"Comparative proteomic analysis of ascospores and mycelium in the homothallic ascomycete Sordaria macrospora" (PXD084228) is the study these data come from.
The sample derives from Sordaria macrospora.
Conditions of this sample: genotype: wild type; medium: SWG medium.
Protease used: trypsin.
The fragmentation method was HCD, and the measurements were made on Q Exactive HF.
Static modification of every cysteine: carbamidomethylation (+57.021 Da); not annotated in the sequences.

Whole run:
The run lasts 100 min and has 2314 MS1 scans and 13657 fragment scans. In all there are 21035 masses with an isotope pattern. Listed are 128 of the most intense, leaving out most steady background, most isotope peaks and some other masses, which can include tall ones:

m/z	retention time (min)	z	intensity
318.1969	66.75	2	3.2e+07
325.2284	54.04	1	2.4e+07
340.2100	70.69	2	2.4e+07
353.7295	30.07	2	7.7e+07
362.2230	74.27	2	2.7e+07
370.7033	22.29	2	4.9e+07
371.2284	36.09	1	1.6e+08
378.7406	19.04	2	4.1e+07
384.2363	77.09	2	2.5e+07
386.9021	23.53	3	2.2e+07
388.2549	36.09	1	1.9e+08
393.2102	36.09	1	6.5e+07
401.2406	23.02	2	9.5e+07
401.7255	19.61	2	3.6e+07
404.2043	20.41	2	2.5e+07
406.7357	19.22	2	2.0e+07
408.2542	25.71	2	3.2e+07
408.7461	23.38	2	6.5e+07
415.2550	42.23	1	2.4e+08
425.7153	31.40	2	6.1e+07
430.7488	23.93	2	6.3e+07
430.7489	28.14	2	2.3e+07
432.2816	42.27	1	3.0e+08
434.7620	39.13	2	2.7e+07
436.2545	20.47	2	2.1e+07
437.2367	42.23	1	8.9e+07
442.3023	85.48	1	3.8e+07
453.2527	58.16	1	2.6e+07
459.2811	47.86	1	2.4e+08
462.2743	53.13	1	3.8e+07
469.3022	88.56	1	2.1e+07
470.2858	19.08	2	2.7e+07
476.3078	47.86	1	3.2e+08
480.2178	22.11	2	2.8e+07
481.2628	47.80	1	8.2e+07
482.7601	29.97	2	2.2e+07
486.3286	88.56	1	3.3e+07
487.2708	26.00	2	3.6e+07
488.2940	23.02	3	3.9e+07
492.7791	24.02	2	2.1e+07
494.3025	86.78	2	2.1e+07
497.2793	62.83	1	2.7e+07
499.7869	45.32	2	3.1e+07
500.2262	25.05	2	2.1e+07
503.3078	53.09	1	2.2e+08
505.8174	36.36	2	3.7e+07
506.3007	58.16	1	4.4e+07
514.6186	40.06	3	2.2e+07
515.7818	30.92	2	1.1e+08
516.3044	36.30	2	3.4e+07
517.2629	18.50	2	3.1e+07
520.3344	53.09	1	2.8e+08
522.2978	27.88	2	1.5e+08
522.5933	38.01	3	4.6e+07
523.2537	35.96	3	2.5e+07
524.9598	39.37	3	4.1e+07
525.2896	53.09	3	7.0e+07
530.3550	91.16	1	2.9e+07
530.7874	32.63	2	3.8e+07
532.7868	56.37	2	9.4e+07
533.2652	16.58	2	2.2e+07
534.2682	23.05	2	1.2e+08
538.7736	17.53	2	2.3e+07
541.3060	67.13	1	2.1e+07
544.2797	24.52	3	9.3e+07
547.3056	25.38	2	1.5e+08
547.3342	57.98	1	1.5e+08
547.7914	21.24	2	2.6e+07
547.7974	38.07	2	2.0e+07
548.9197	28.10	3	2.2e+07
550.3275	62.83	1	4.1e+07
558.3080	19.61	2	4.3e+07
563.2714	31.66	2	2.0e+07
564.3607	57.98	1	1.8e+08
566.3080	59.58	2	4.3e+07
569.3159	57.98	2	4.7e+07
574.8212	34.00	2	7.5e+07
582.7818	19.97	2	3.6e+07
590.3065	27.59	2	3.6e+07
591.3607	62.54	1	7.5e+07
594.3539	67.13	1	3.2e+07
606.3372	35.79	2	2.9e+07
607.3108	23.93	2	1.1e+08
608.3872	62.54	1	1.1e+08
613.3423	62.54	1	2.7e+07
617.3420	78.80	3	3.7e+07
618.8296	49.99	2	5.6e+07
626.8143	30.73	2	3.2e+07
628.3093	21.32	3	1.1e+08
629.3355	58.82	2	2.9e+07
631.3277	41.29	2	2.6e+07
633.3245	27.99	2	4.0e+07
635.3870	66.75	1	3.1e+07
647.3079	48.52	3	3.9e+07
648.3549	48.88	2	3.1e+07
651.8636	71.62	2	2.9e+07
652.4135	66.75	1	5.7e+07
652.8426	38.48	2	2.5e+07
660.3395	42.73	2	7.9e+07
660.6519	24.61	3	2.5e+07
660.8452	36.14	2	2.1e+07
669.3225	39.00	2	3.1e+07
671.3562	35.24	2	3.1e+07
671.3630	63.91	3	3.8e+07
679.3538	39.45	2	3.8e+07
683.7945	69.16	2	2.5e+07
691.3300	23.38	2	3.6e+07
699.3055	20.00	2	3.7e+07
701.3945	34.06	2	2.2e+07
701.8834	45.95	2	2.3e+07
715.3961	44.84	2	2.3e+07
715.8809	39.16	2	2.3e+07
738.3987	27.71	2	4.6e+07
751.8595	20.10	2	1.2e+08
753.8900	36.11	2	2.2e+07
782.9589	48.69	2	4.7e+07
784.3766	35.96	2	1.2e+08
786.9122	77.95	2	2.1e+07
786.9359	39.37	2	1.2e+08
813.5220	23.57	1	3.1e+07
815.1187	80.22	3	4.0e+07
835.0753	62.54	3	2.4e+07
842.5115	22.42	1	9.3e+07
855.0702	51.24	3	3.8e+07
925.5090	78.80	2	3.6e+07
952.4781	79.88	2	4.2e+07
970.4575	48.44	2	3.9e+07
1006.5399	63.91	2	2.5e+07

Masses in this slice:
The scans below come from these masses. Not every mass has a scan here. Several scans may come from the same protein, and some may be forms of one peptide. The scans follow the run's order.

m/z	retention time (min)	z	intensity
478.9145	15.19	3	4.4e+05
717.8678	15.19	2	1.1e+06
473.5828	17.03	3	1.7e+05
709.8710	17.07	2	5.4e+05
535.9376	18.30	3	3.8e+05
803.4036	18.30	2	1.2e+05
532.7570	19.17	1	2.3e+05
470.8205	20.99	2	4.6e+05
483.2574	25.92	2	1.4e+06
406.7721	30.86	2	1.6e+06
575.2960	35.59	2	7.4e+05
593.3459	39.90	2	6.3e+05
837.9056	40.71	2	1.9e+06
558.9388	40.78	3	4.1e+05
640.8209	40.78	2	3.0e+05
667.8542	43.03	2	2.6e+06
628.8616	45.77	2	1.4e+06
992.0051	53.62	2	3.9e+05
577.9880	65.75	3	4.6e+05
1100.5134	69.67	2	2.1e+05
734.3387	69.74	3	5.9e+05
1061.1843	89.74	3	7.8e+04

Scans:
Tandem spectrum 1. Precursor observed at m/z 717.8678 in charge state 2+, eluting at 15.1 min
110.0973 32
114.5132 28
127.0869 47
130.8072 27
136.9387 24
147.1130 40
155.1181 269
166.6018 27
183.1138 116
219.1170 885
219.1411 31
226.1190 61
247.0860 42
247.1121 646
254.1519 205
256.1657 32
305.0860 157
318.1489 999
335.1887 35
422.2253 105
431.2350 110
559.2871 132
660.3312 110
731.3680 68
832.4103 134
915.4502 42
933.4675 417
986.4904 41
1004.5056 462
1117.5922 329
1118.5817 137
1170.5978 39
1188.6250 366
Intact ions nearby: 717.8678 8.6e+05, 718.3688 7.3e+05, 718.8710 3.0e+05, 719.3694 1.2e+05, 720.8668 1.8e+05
Fragment ions:
147.11 y1
335.19 y3
422.23 y4
559.29 y5
660.33 y6
731.37 y7
832.41 y8
933.47 y9
1004.51 y10
1117.59 y11
1188.63 y12
247.11 b2
318.15 b3
431.24 b4
915.45 y9-H2O
986.49 y10-H2O
1170.60 y12-H2O
183.11 b2-CH4SO
254.15 b3-CH4SO
219.12 a2
256.17 internal ALA
Likeliest peptide: M[Oxidation]VALATTATHSSTK [very high]

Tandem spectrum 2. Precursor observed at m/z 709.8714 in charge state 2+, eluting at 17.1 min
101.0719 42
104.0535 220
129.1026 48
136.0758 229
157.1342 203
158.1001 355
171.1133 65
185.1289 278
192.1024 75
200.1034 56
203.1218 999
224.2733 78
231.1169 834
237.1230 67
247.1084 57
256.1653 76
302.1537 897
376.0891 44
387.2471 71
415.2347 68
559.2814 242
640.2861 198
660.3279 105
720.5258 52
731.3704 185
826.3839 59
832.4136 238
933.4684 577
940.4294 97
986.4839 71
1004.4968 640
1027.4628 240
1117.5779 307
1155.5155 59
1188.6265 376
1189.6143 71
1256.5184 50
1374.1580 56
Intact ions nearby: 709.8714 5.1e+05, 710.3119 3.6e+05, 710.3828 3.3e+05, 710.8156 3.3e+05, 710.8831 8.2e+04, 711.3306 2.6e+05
Against scan 1, the neutral mass is about 15.99 Da lighter. The peaks in common include that scan's y5, y6, y7, y8, y9, y10, y11 and y12. Moved by the same mass: that scan's b2 to 231.12, b3 to 302.15, b4 to 415.23.
Fragment ions:
559.28 y5
660.33 y6
731.37 y7
832.41 y8
933.47 y9
1004.50 y10
1117.58 y11
1188.63 y12
231.12 b2
302.15 b3
415.23 b4
129.10 y1-H2O
986.48 y10-H2O
203.12 a2
157.13 internal AL-CO
171.11 internal VA
185.13 internal AL
256.17 internal ALA
104.05 imm(M)
Likeliest peptide: MVALATTATHSSTK [very high]
Looks chimeric with: YTQSNSVCYAAR, charge 2, m/z 710.32; its peaks: y5 640.29, y7 826.38, y8 940.43, y9 1027.46, y10 1155.52

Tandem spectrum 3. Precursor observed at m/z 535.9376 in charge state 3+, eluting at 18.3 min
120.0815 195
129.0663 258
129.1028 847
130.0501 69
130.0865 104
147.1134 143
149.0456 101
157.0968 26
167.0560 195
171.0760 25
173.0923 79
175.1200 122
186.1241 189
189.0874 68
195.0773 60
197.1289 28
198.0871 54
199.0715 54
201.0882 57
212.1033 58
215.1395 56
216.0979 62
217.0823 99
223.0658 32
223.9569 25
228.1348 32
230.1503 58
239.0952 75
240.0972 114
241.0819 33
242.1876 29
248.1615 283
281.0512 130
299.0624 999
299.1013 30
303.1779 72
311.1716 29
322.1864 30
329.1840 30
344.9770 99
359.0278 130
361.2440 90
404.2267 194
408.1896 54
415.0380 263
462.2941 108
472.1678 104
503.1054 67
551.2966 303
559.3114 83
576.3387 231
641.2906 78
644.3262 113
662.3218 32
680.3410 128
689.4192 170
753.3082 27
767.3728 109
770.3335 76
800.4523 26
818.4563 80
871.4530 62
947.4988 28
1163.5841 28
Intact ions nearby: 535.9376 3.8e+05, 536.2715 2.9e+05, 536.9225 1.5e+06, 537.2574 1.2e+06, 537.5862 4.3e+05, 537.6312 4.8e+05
Fragment ions:
147.11 y1
248.16 y2
361.24 y3
462.29 y4
576.34 y5
689.42 y6
818.46 y7
947.50 y8
1163.58 y10
129.10 y1-H2O
130.09 y1-NH3
230.15 y2-H2O
559.31 y5-NH3
800.45 y7-H2O
240.10 b2-H2O
241.08 b2-NH3
641.29 b6-H2O
770.33 b7-H2O
311.17 internal LNT-H2O
329.18 internal LNT
Likeliest peptide: EQGKSEEELNTLTK [very high]

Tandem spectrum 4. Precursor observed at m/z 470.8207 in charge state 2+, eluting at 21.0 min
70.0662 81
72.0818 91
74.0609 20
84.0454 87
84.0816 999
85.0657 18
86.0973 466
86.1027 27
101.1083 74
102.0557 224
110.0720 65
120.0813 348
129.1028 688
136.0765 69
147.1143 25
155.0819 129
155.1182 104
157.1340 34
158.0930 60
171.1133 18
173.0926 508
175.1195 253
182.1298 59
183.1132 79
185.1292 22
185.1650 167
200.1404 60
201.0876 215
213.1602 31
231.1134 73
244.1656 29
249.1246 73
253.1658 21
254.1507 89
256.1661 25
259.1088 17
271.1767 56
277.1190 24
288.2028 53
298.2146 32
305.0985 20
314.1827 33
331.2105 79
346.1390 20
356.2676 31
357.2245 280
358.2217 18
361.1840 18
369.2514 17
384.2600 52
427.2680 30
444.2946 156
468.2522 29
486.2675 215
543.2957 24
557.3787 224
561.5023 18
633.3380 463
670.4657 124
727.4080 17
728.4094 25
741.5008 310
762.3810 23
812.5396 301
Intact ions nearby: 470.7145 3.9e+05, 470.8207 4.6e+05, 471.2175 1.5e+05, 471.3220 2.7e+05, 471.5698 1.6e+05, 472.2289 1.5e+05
Fragment ions:
175.12 y1
331.21 y3
444.29 y4
557.38 y5
670.47 y6
741.50 y7
812.54 y8
200.14 b2
271.18 b3
384.26 b4
158.09 y1-NH3
314.18 y3-NH3
427.27 y4-NH3
182.13 b2-H2O
183.11 b2-NH3
253.17 b3-H2O
254.15 b3-NH3
101.11 a1
356.27 a4
256.17 internal AAI
298.21 internal AII
369.25 internal AAII
72.08 imm(V)
84.08 imm(K-NH3)
86.10 imm(L/I)
Likeliest peptide: KAAIILGVR [very high]

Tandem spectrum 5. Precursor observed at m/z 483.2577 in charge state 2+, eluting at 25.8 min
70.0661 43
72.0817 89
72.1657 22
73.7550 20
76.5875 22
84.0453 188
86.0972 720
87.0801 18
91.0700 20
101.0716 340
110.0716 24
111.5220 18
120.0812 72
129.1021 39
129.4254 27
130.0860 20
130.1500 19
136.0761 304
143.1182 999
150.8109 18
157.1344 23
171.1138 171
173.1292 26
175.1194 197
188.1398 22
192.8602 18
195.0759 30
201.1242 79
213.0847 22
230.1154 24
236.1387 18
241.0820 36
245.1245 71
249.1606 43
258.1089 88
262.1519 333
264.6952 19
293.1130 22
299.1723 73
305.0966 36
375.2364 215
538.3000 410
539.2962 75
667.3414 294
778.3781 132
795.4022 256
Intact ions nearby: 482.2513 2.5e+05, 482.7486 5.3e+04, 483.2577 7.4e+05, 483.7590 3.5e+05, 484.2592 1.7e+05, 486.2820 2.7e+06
Fragment ions:
175.12 y1
262.15 y2
375.24 y3
538.30 y4
667.34 y5
795.40 y6
171.11 b2
299.17 b3
245.12 y2-NH3
778.38 y6-NH3
143.12 a2
173.13 internal IS-CO
201.12 internal IS
230.12 internal QE-CO
258.11 internal QE
293.11 internal EY
84.05 imm(E-H2O)
86.10 imm(L/I)
101.07 imm(Q)
136.08 imm(Y)
Likeliest peptide: GLQEYISR [very high]

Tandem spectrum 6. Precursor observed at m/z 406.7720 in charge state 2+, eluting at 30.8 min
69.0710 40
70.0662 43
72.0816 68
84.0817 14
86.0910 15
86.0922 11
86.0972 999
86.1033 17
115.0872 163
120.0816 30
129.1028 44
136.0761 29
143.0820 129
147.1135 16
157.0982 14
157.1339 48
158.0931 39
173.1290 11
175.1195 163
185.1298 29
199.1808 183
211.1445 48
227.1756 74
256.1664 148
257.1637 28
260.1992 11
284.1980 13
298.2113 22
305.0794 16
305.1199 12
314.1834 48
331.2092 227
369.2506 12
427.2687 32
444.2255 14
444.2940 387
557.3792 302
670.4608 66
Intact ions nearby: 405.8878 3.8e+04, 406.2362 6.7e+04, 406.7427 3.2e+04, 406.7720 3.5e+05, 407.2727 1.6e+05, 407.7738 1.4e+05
Compared with scan 4, the neutral mass is about 128.10 Da lighter. The peaks in common include scan 4's y1, y3, y4, y5 and y6. Moved by the same mass: that scan's b3 to 143.08 (b2 here), b4 to 256.17 (b3 here).
Fragment ions:
175.12 y1
331.21 y3
444.29 y4
557.38 y5
670.46 y6
143.08 b2
256.17 b3
369.25 b4
158.09 y1-NH3
257.16 y2-NH3
314.18 y3-NH3
427.27 y4-NH3
115.09 a2
129.10 internal GV-CO
157.10 internal GV
157.13 internal AI-CO
185.13 internal AI
199.18 internal II-CO
227.18 internal II
284.20 internal ILG
298.21 internal AII
72.08 imm(V)
86.10 imm(L/I)
Likeliest peptide: AAIILGVR [very high]

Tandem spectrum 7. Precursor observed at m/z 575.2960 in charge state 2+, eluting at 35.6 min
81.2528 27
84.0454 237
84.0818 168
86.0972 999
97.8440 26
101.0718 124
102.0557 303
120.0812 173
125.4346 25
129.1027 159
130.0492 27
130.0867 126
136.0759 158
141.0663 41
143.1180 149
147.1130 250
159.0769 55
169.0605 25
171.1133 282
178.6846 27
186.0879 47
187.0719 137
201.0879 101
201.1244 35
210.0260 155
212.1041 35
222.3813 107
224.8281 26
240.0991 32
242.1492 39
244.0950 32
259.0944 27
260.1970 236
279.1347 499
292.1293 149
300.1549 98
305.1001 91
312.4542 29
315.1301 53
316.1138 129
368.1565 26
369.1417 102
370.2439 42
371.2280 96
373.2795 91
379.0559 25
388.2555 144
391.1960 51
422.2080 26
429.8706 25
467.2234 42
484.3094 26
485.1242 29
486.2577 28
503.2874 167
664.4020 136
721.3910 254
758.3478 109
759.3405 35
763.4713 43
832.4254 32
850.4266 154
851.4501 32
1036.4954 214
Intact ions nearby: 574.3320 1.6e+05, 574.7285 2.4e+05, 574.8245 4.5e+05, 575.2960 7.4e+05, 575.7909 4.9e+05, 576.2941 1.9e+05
Fragment ions:
147.11 y1
260.20 y2
388.26 y3
503.29 y4
721.39 y6
850.43 y7
1036.50 y9
171.11 b2
300.15 b3
129.10 y1-H2O
130.09 y1-NH3
370.24 y3-H2O
371.23 y3-NH3
486.26 y4-NH3
832.43 y7-H2O
143.12 a2
159.08 internal GE-CO
169.06 internal GE-H2O
187.07 internal GE
242.15 internal QL
244.10 internal DQ
259.09 internal EE
315.13 internal ADQ
316.11 internal GEE
84.05 imm(E-H2O)
84.08 imm(K-NH3)
86.10 imm(L/I)
101.07 imm(Q)
102.06 imm(E)
120.08 imm(F)
Likeliest peptide: LGEEFADQLK [very high]

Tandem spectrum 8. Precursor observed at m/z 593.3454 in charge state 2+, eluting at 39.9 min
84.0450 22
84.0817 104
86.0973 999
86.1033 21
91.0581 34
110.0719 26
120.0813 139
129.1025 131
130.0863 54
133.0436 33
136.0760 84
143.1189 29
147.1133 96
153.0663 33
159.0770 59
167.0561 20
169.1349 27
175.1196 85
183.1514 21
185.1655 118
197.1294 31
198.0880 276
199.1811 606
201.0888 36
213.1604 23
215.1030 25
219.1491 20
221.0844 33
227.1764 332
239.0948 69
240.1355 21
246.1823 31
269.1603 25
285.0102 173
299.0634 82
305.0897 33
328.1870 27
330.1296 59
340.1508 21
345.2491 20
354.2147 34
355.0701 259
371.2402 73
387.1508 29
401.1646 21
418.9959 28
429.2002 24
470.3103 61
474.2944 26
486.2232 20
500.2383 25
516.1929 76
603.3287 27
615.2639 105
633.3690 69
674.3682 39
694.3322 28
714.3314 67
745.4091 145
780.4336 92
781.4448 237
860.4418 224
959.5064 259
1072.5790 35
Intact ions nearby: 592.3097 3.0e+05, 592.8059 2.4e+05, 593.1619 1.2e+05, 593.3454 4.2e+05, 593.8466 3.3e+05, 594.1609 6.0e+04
Fragment ions:
147.11 y1
246.18 y2
345.25 y3
474.29 y4
603.33 y5
674.37 y6
745.41 y7
860.44 y8
959.51 y9
1072.58 y10
227.18 b2
129.10 y1-H2O
130.09 y1-NH3
199.18 a2
185.17 internal LV-CO
201.09 internal AE
213.16 internal LV
215.10 internal VD
328.19 internal LVD
330.13 internal AEE
387.15 internal DAAE
401.16 internal AAEE
429.20 internal AEEV
84.05 imm(E-H2O)
84.08 imm(K-NH3)
86.10 imm(L/I)
Likeliest peptide: ILVDAAEEVVK [very high]

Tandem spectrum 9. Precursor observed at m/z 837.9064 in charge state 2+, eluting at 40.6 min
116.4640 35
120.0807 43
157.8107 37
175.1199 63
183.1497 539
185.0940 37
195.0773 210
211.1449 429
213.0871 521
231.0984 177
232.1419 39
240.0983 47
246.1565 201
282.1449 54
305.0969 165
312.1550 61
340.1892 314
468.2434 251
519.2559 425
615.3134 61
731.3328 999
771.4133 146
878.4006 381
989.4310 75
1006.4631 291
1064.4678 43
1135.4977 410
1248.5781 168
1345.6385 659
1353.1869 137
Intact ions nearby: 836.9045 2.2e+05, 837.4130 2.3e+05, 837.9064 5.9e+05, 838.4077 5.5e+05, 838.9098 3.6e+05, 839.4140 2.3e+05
Fragment ions:
175.12 y1
246.16 y2
519.26 y5
731.33 y7
878.40 y8
1006.46 y9
1135.50 y10
1248.58 y11
1345.64 y12
231.10 b2
989.43 y9-NH3
213.09 b2-H2O
312.16 b3-H2O
183.15 internal PL-CO
211.14 internal PL
340.19 internal PLE
468.24 internal PLEQ
615.31 internal PLEQF
120.08 imm(F)
Likeliest peptide: ETVPLEQFPDGSEAR [very high]

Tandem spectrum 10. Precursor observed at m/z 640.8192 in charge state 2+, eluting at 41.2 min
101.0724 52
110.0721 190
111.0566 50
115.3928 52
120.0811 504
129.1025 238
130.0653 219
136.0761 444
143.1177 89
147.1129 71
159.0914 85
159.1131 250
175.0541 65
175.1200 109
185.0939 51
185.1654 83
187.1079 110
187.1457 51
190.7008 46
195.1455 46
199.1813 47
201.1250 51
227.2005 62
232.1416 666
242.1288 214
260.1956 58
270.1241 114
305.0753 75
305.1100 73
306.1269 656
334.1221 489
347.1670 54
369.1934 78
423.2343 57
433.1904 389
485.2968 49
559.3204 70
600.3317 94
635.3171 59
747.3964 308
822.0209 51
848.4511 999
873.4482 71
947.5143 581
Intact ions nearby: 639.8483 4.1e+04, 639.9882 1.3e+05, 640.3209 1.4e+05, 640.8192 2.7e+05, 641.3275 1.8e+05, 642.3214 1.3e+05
Fragment ions:
175.12 y1
232.14 y2
347.17 y3
559.32 y5
747.40 y7
848.45 y8
947.51 y9
334.12 b2
433.19 b3
270.12 b2-CH4SO
369.19 b3-CH4SO
306.13 a2
201.13 internal VT
159.09 imm(W)
Likeliest peptide: M[Oxidation]WVTSTVLDGR [very high]

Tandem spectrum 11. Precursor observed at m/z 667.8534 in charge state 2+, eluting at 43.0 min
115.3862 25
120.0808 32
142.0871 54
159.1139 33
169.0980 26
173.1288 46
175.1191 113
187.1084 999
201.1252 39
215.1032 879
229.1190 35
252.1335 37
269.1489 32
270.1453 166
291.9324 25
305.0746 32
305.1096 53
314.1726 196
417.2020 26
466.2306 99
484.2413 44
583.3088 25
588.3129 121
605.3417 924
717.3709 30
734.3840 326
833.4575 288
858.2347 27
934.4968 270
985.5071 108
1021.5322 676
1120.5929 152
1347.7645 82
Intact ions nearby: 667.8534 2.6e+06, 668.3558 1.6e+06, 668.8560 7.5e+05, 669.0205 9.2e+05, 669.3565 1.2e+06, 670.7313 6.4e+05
Fragment ions:
175.12 y1
605.34 y5
734.38 y6
833.46 y7
934.50 y8
1021.53 y9
1120.59 y10
215.10 b2
314.17 b3
588.31 y5-NH3
484.24 b5-H2O
583.31 b6-H2O
187.11 a2
173.13 internal TV-CO
201.13 internal TV
229.12 internal VE
Likeliest peptide: DVVSTVEPGYLR [very high]

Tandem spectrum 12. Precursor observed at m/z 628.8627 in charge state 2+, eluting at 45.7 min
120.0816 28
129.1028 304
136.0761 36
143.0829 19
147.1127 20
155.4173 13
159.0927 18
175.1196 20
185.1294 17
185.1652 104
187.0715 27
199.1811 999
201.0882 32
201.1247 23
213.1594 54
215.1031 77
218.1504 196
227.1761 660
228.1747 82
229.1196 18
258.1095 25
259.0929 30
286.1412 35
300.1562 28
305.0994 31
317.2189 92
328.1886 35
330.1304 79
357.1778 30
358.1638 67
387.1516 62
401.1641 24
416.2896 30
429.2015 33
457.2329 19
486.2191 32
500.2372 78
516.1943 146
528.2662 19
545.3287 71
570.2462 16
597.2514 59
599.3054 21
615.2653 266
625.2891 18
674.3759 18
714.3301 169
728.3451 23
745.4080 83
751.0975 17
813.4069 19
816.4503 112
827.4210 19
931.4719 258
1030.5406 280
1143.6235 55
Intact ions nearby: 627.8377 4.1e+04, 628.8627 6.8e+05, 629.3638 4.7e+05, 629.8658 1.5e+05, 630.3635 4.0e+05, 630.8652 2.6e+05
Relative to scan 8, the neutral mass is about 71.03 Da heavier. Recurring here: scan 8's b2. Shifted by that mass: that scan's y1 to 218.15 (y2 here), y2 to 317.22 (y3 here), y3 to 416.29 (y4 here), y4 to 545.33 (y5 here), y5 to 674.38 (y6 here).
Fragment ions:
218.15 y2
317.22 y3
416.29 y4
545.33 y5
674.38 y6
745.41 y7
816.45 y8
931.47 y9
1030.54 y10
1143.62 y11
227.18 b2
201.12 y2-NH3
457.23 y9-H2O²⁺
199.18 a2
143.08 internal AA
185.17 internal LV-CO
187.07 internal DA
201.09 internal AE
213.16 internal LV
215.10 internal VD
229.12 internal EV
258.11 internal DAA
259.09 internal EE
286.14 internal VDA
328.19 internal LVD
330.13 internal AEE
357.18 internal VDAA
358.16 internal EEV
387.15 internal DAAE
401.16 internal AAEE
429.20 internal AEEV
Likeliest peptide: ILVDAAEEVVKA [very high]

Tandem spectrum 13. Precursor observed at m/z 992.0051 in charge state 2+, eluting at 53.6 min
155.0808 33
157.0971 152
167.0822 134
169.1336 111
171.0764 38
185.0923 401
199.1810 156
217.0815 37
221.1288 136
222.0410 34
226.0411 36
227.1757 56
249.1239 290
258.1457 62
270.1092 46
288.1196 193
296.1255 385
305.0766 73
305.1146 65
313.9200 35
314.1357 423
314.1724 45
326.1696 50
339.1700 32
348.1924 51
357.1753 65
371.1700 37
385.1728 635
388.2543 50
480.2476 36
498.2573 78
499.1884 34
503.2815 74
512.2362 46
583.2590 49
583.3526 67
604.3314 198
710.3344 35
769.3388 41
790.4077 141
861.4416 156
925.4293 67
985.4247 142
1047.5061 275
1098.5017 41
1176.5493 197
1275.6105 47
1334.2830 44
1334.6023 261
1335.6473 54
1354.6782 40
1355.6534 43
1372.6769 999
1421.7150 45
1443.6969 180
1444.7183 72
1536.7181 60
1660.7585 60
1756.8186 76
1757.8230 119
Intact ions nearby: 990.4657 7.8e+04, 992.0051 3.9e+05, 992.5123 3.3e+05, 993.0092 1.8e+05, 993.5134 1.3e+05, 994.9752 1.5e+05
Fragment ions:
388.25 y3
503.28 y4
604.33 y5
790.41 y6
861.44 y7
1047.51 y9
1176.55 y10
1275.61 y11
1372.68 y12
1443.70 y13
1756.82 y16
227.18 b2
258.15 y2-NH3
1354.68 y12-H2O
1355.65 y12-NH3
199.18 a2
270.11 internal SEA-H2O
288.12 internal SEA
296.13 internal PSE-H2O
314.14 internal PSE
326.17 internal PVE
357.18 internal DIQ
385.17 internal PSEA
512.24 internal PVEGE
1757.82 y16+i
Likeliest peptide: LLPSEAPVEGEAWTDIQK [very high]

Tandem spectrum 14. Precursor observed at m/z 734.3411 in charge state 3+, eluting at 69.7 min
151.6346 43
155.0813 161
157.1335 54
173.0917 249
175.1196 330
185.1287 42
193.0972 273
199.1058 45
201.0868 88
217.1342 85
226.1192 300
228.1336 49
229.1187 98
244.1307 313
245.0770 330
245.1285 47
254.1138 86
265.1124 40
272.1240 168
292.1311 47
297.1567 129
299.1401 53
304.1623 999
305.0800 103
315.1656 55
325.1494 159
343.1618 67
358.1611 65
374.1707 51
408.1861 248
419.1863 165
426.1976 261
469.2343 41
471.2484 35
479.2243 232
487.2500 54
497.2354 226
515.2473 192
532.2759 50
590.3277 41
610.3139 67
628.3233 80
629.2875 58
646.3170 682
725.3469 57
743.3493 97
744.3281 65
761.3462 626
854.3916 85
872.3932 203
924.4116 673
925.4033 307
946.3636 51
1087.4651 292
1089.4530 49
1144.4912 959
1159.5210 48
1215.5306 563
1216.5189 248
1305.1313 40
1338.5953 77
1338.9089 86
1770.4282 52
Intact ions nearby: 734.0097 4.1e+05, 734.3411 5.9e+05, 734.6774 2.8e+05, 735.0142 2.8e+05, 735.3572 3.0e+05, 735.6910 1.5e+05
Fragment ions:
175.12 y1
304.16 y2
419.19 y3
532.28 y4
646.32 y5
761.35 y6
924.41 y7
1087.47 y8
1144.49 y9
1215.53 y10
201.09 b2
272.12 b3
343.16 b4
515.25 b6
628.32 b7
743.35 b8
872.39 b9
629.29 y5-NH3
744.33 y6-NH3
254.11 b3-H2O
325.15 b4-H2O
426.20 b5-H2O
497.24 b6-H2O
610.31 b7-H2O
725.35 b8-H2O
854.39 b9-H2O
173.09 a2
244.13 a3
315.17 a4
487.25 a6
157.13 internal AI-CO
185.13 internal AI
228.13 internal NL
229.12 internal ID
245.08 internal DE
292.13 internal AGY
358.16 internal IDE
471.25 internal IDEI
Likeliest peptide: EAAATAIDEIAGYYDNLDER picked at isotope +1 [very high]

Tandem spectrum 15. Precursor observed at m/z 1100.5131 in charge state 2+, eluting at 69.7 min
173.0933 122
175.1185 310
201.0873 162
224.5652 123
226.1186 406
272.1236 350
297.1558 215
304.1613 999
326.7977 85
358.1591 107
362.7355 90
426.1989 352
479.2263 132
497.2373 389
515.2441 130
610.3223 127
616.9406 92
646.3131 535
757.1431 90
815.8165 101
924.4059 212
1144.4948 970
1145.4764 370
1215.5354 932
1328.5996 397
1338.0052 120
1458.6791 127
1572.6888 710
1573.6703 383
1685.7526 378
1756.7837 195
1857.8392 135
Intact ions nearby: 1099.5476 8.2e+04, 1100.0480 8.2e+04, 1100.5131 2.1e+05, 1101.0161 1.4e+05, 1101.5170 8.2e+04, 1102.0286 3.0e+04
Fragment ions:
175.12 y1
304.16 y2
646.31 y5
924.41 y7
1144.49 y9
1215.54 y10
1328.60 y11
1572.69 y13
1685.75 y14
1756.78 y15
1857.84 y16
201.09 b2
272.12 b3
515.24 b6
426.20 b5-H2O
497.24 b6-H2O
610.32 b7-H2O
173.09 a2
358.16 internal IDE
Likeliest peptide: EAAATAIDEIAGYYDNLDER [very high]

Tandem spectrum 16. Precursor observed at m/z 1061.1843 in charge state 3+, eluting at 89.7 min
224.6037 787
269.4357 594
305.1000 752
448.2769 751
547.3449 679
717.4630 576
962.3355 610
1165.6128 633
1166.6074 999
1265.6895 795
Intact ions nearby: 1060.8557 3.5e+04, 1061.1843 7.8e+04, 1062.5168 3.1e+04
Fragment ions:
448.28 y4
547.34 y5
717.46 y7
1165.61 y11
1166.61 y11+i
Likeliest peptide: GLEPFFMTATLGTTDTCAVDDFAGIVSTLK picked at isotope +3 [low]

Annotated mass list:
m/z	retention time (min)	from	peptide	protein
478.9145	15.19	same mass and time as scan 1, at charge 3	M[Oxidation]VALATTATHSSTK	Aromatic-L-amino-acid decarboxylase (A0A8S8ZWU6)
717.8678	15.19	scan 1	M[Oxidation]VALATTATHSSTK	Aromatic-L-amino-acid decarboxylase (A0A8S8ZWU6)
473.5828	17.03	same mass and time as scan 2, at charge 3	MVALATTATHSSTK	Aromatic-L-amino-acid decarboxylase (A0A8S8ZWU6)
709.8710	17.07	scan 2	MVALATTATHSSTK	Aromatic-L-amino-acid decarboxylase (A0A8S8ZWU6)
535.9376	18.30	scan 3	EQGKSEEELNTLTK	Aromatic-L-amino-acid decarboxylase (A0A8S8ZWU6)
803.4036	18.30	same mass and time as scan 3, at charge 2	EQGKSEEELNTLTK	Aromatic-L-amino-acid decarboxylase (A0A8S8ZWU6)
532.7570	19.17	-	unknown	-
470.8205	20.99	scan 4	KAAIILGVR	Aromatic-L-amino-acid decarboxylase (A0A8S8ZWU6)
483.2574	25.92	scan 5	GLQEYISR	Aromatic-L-amino-acid decarboxylase (A0A8S8ZWU6)
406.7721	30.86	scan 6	AAIILGVR	Aromatic-L-amino-acid decarboxylase (A0A8S8ZWU6)
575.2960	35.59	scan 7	LGEEFADQLK	Aromatic-L-amino-acid decarboxylase (A0A8S8ZWU6)
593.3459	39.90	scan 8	ILVDAAEEVVK	Aromatic-L-amino-acid decarboxylase (A0A8S8ZWU6)
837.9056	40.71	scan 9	ETVPLEQFPDGSEAR	Aromatic-L-amino-acid decarboxylase (A0A8S8ZWU6)
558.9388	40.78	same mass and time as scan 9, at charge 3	ETVPLEQFPDGSEAR	Aromatic-L-amino-acid decarboxylase (A0A8S8ZWU6)
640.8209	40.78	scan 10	M[Oxidation]WVTSTVLDGR	Aromatic-L-amino-acid decarboxylase (A0A8S8ZWU6)
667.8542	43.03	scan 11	DVVSTVEPGYLR	Aromatic-L-amino-acid decarboxylase (A0A8S8ZWU6)
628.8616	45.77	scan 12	ILVDAAEEVVKA	Aromatic-L-amino-acid decarboxylase (A0A8S8ZWU6)
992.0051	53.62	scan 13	LLPSEAPVEGEAWTDIQK	Aromatic-L-amino-acid decarboxylase (A0A8S8ZWU6)
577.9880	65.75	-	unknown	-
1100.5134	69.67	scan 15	EAAATAIDEIAGYYDNLDER	Aromatic-L-amino-acid decarboxylase (A0A8S8ZWU6)
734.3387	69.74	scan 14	EAAATAIDEIAGYYDNLDER picked at isotope +1	Aromatic-L-amino-acid decarboxylase (A0A8S8ZWU6)
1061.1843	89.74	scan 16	GLEPFFMTATLGTTDTCAVDDFAGIVSTLK picked at isotope +3 (uncertain)	Aromatic-L-amino-acid decarboxylase (A0A8S8ZWU6), if the peptide is right

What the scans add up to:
- Scans 1, 2, 3, 4, 5, 6, 7, 8, 9, 10, 11, 12, 13, 14 and 15: 13 peptides of Aromatic-L-amino-acid decarboxylase (SMACR_00940, A0A8S8ZWU6). These scans cover residues 8-39, 41-58, 166-180, 191-213, 394-401, 405-414, 439-452, 464-474 and 497-508 of its 508 residues. Scan 16 may belong here too.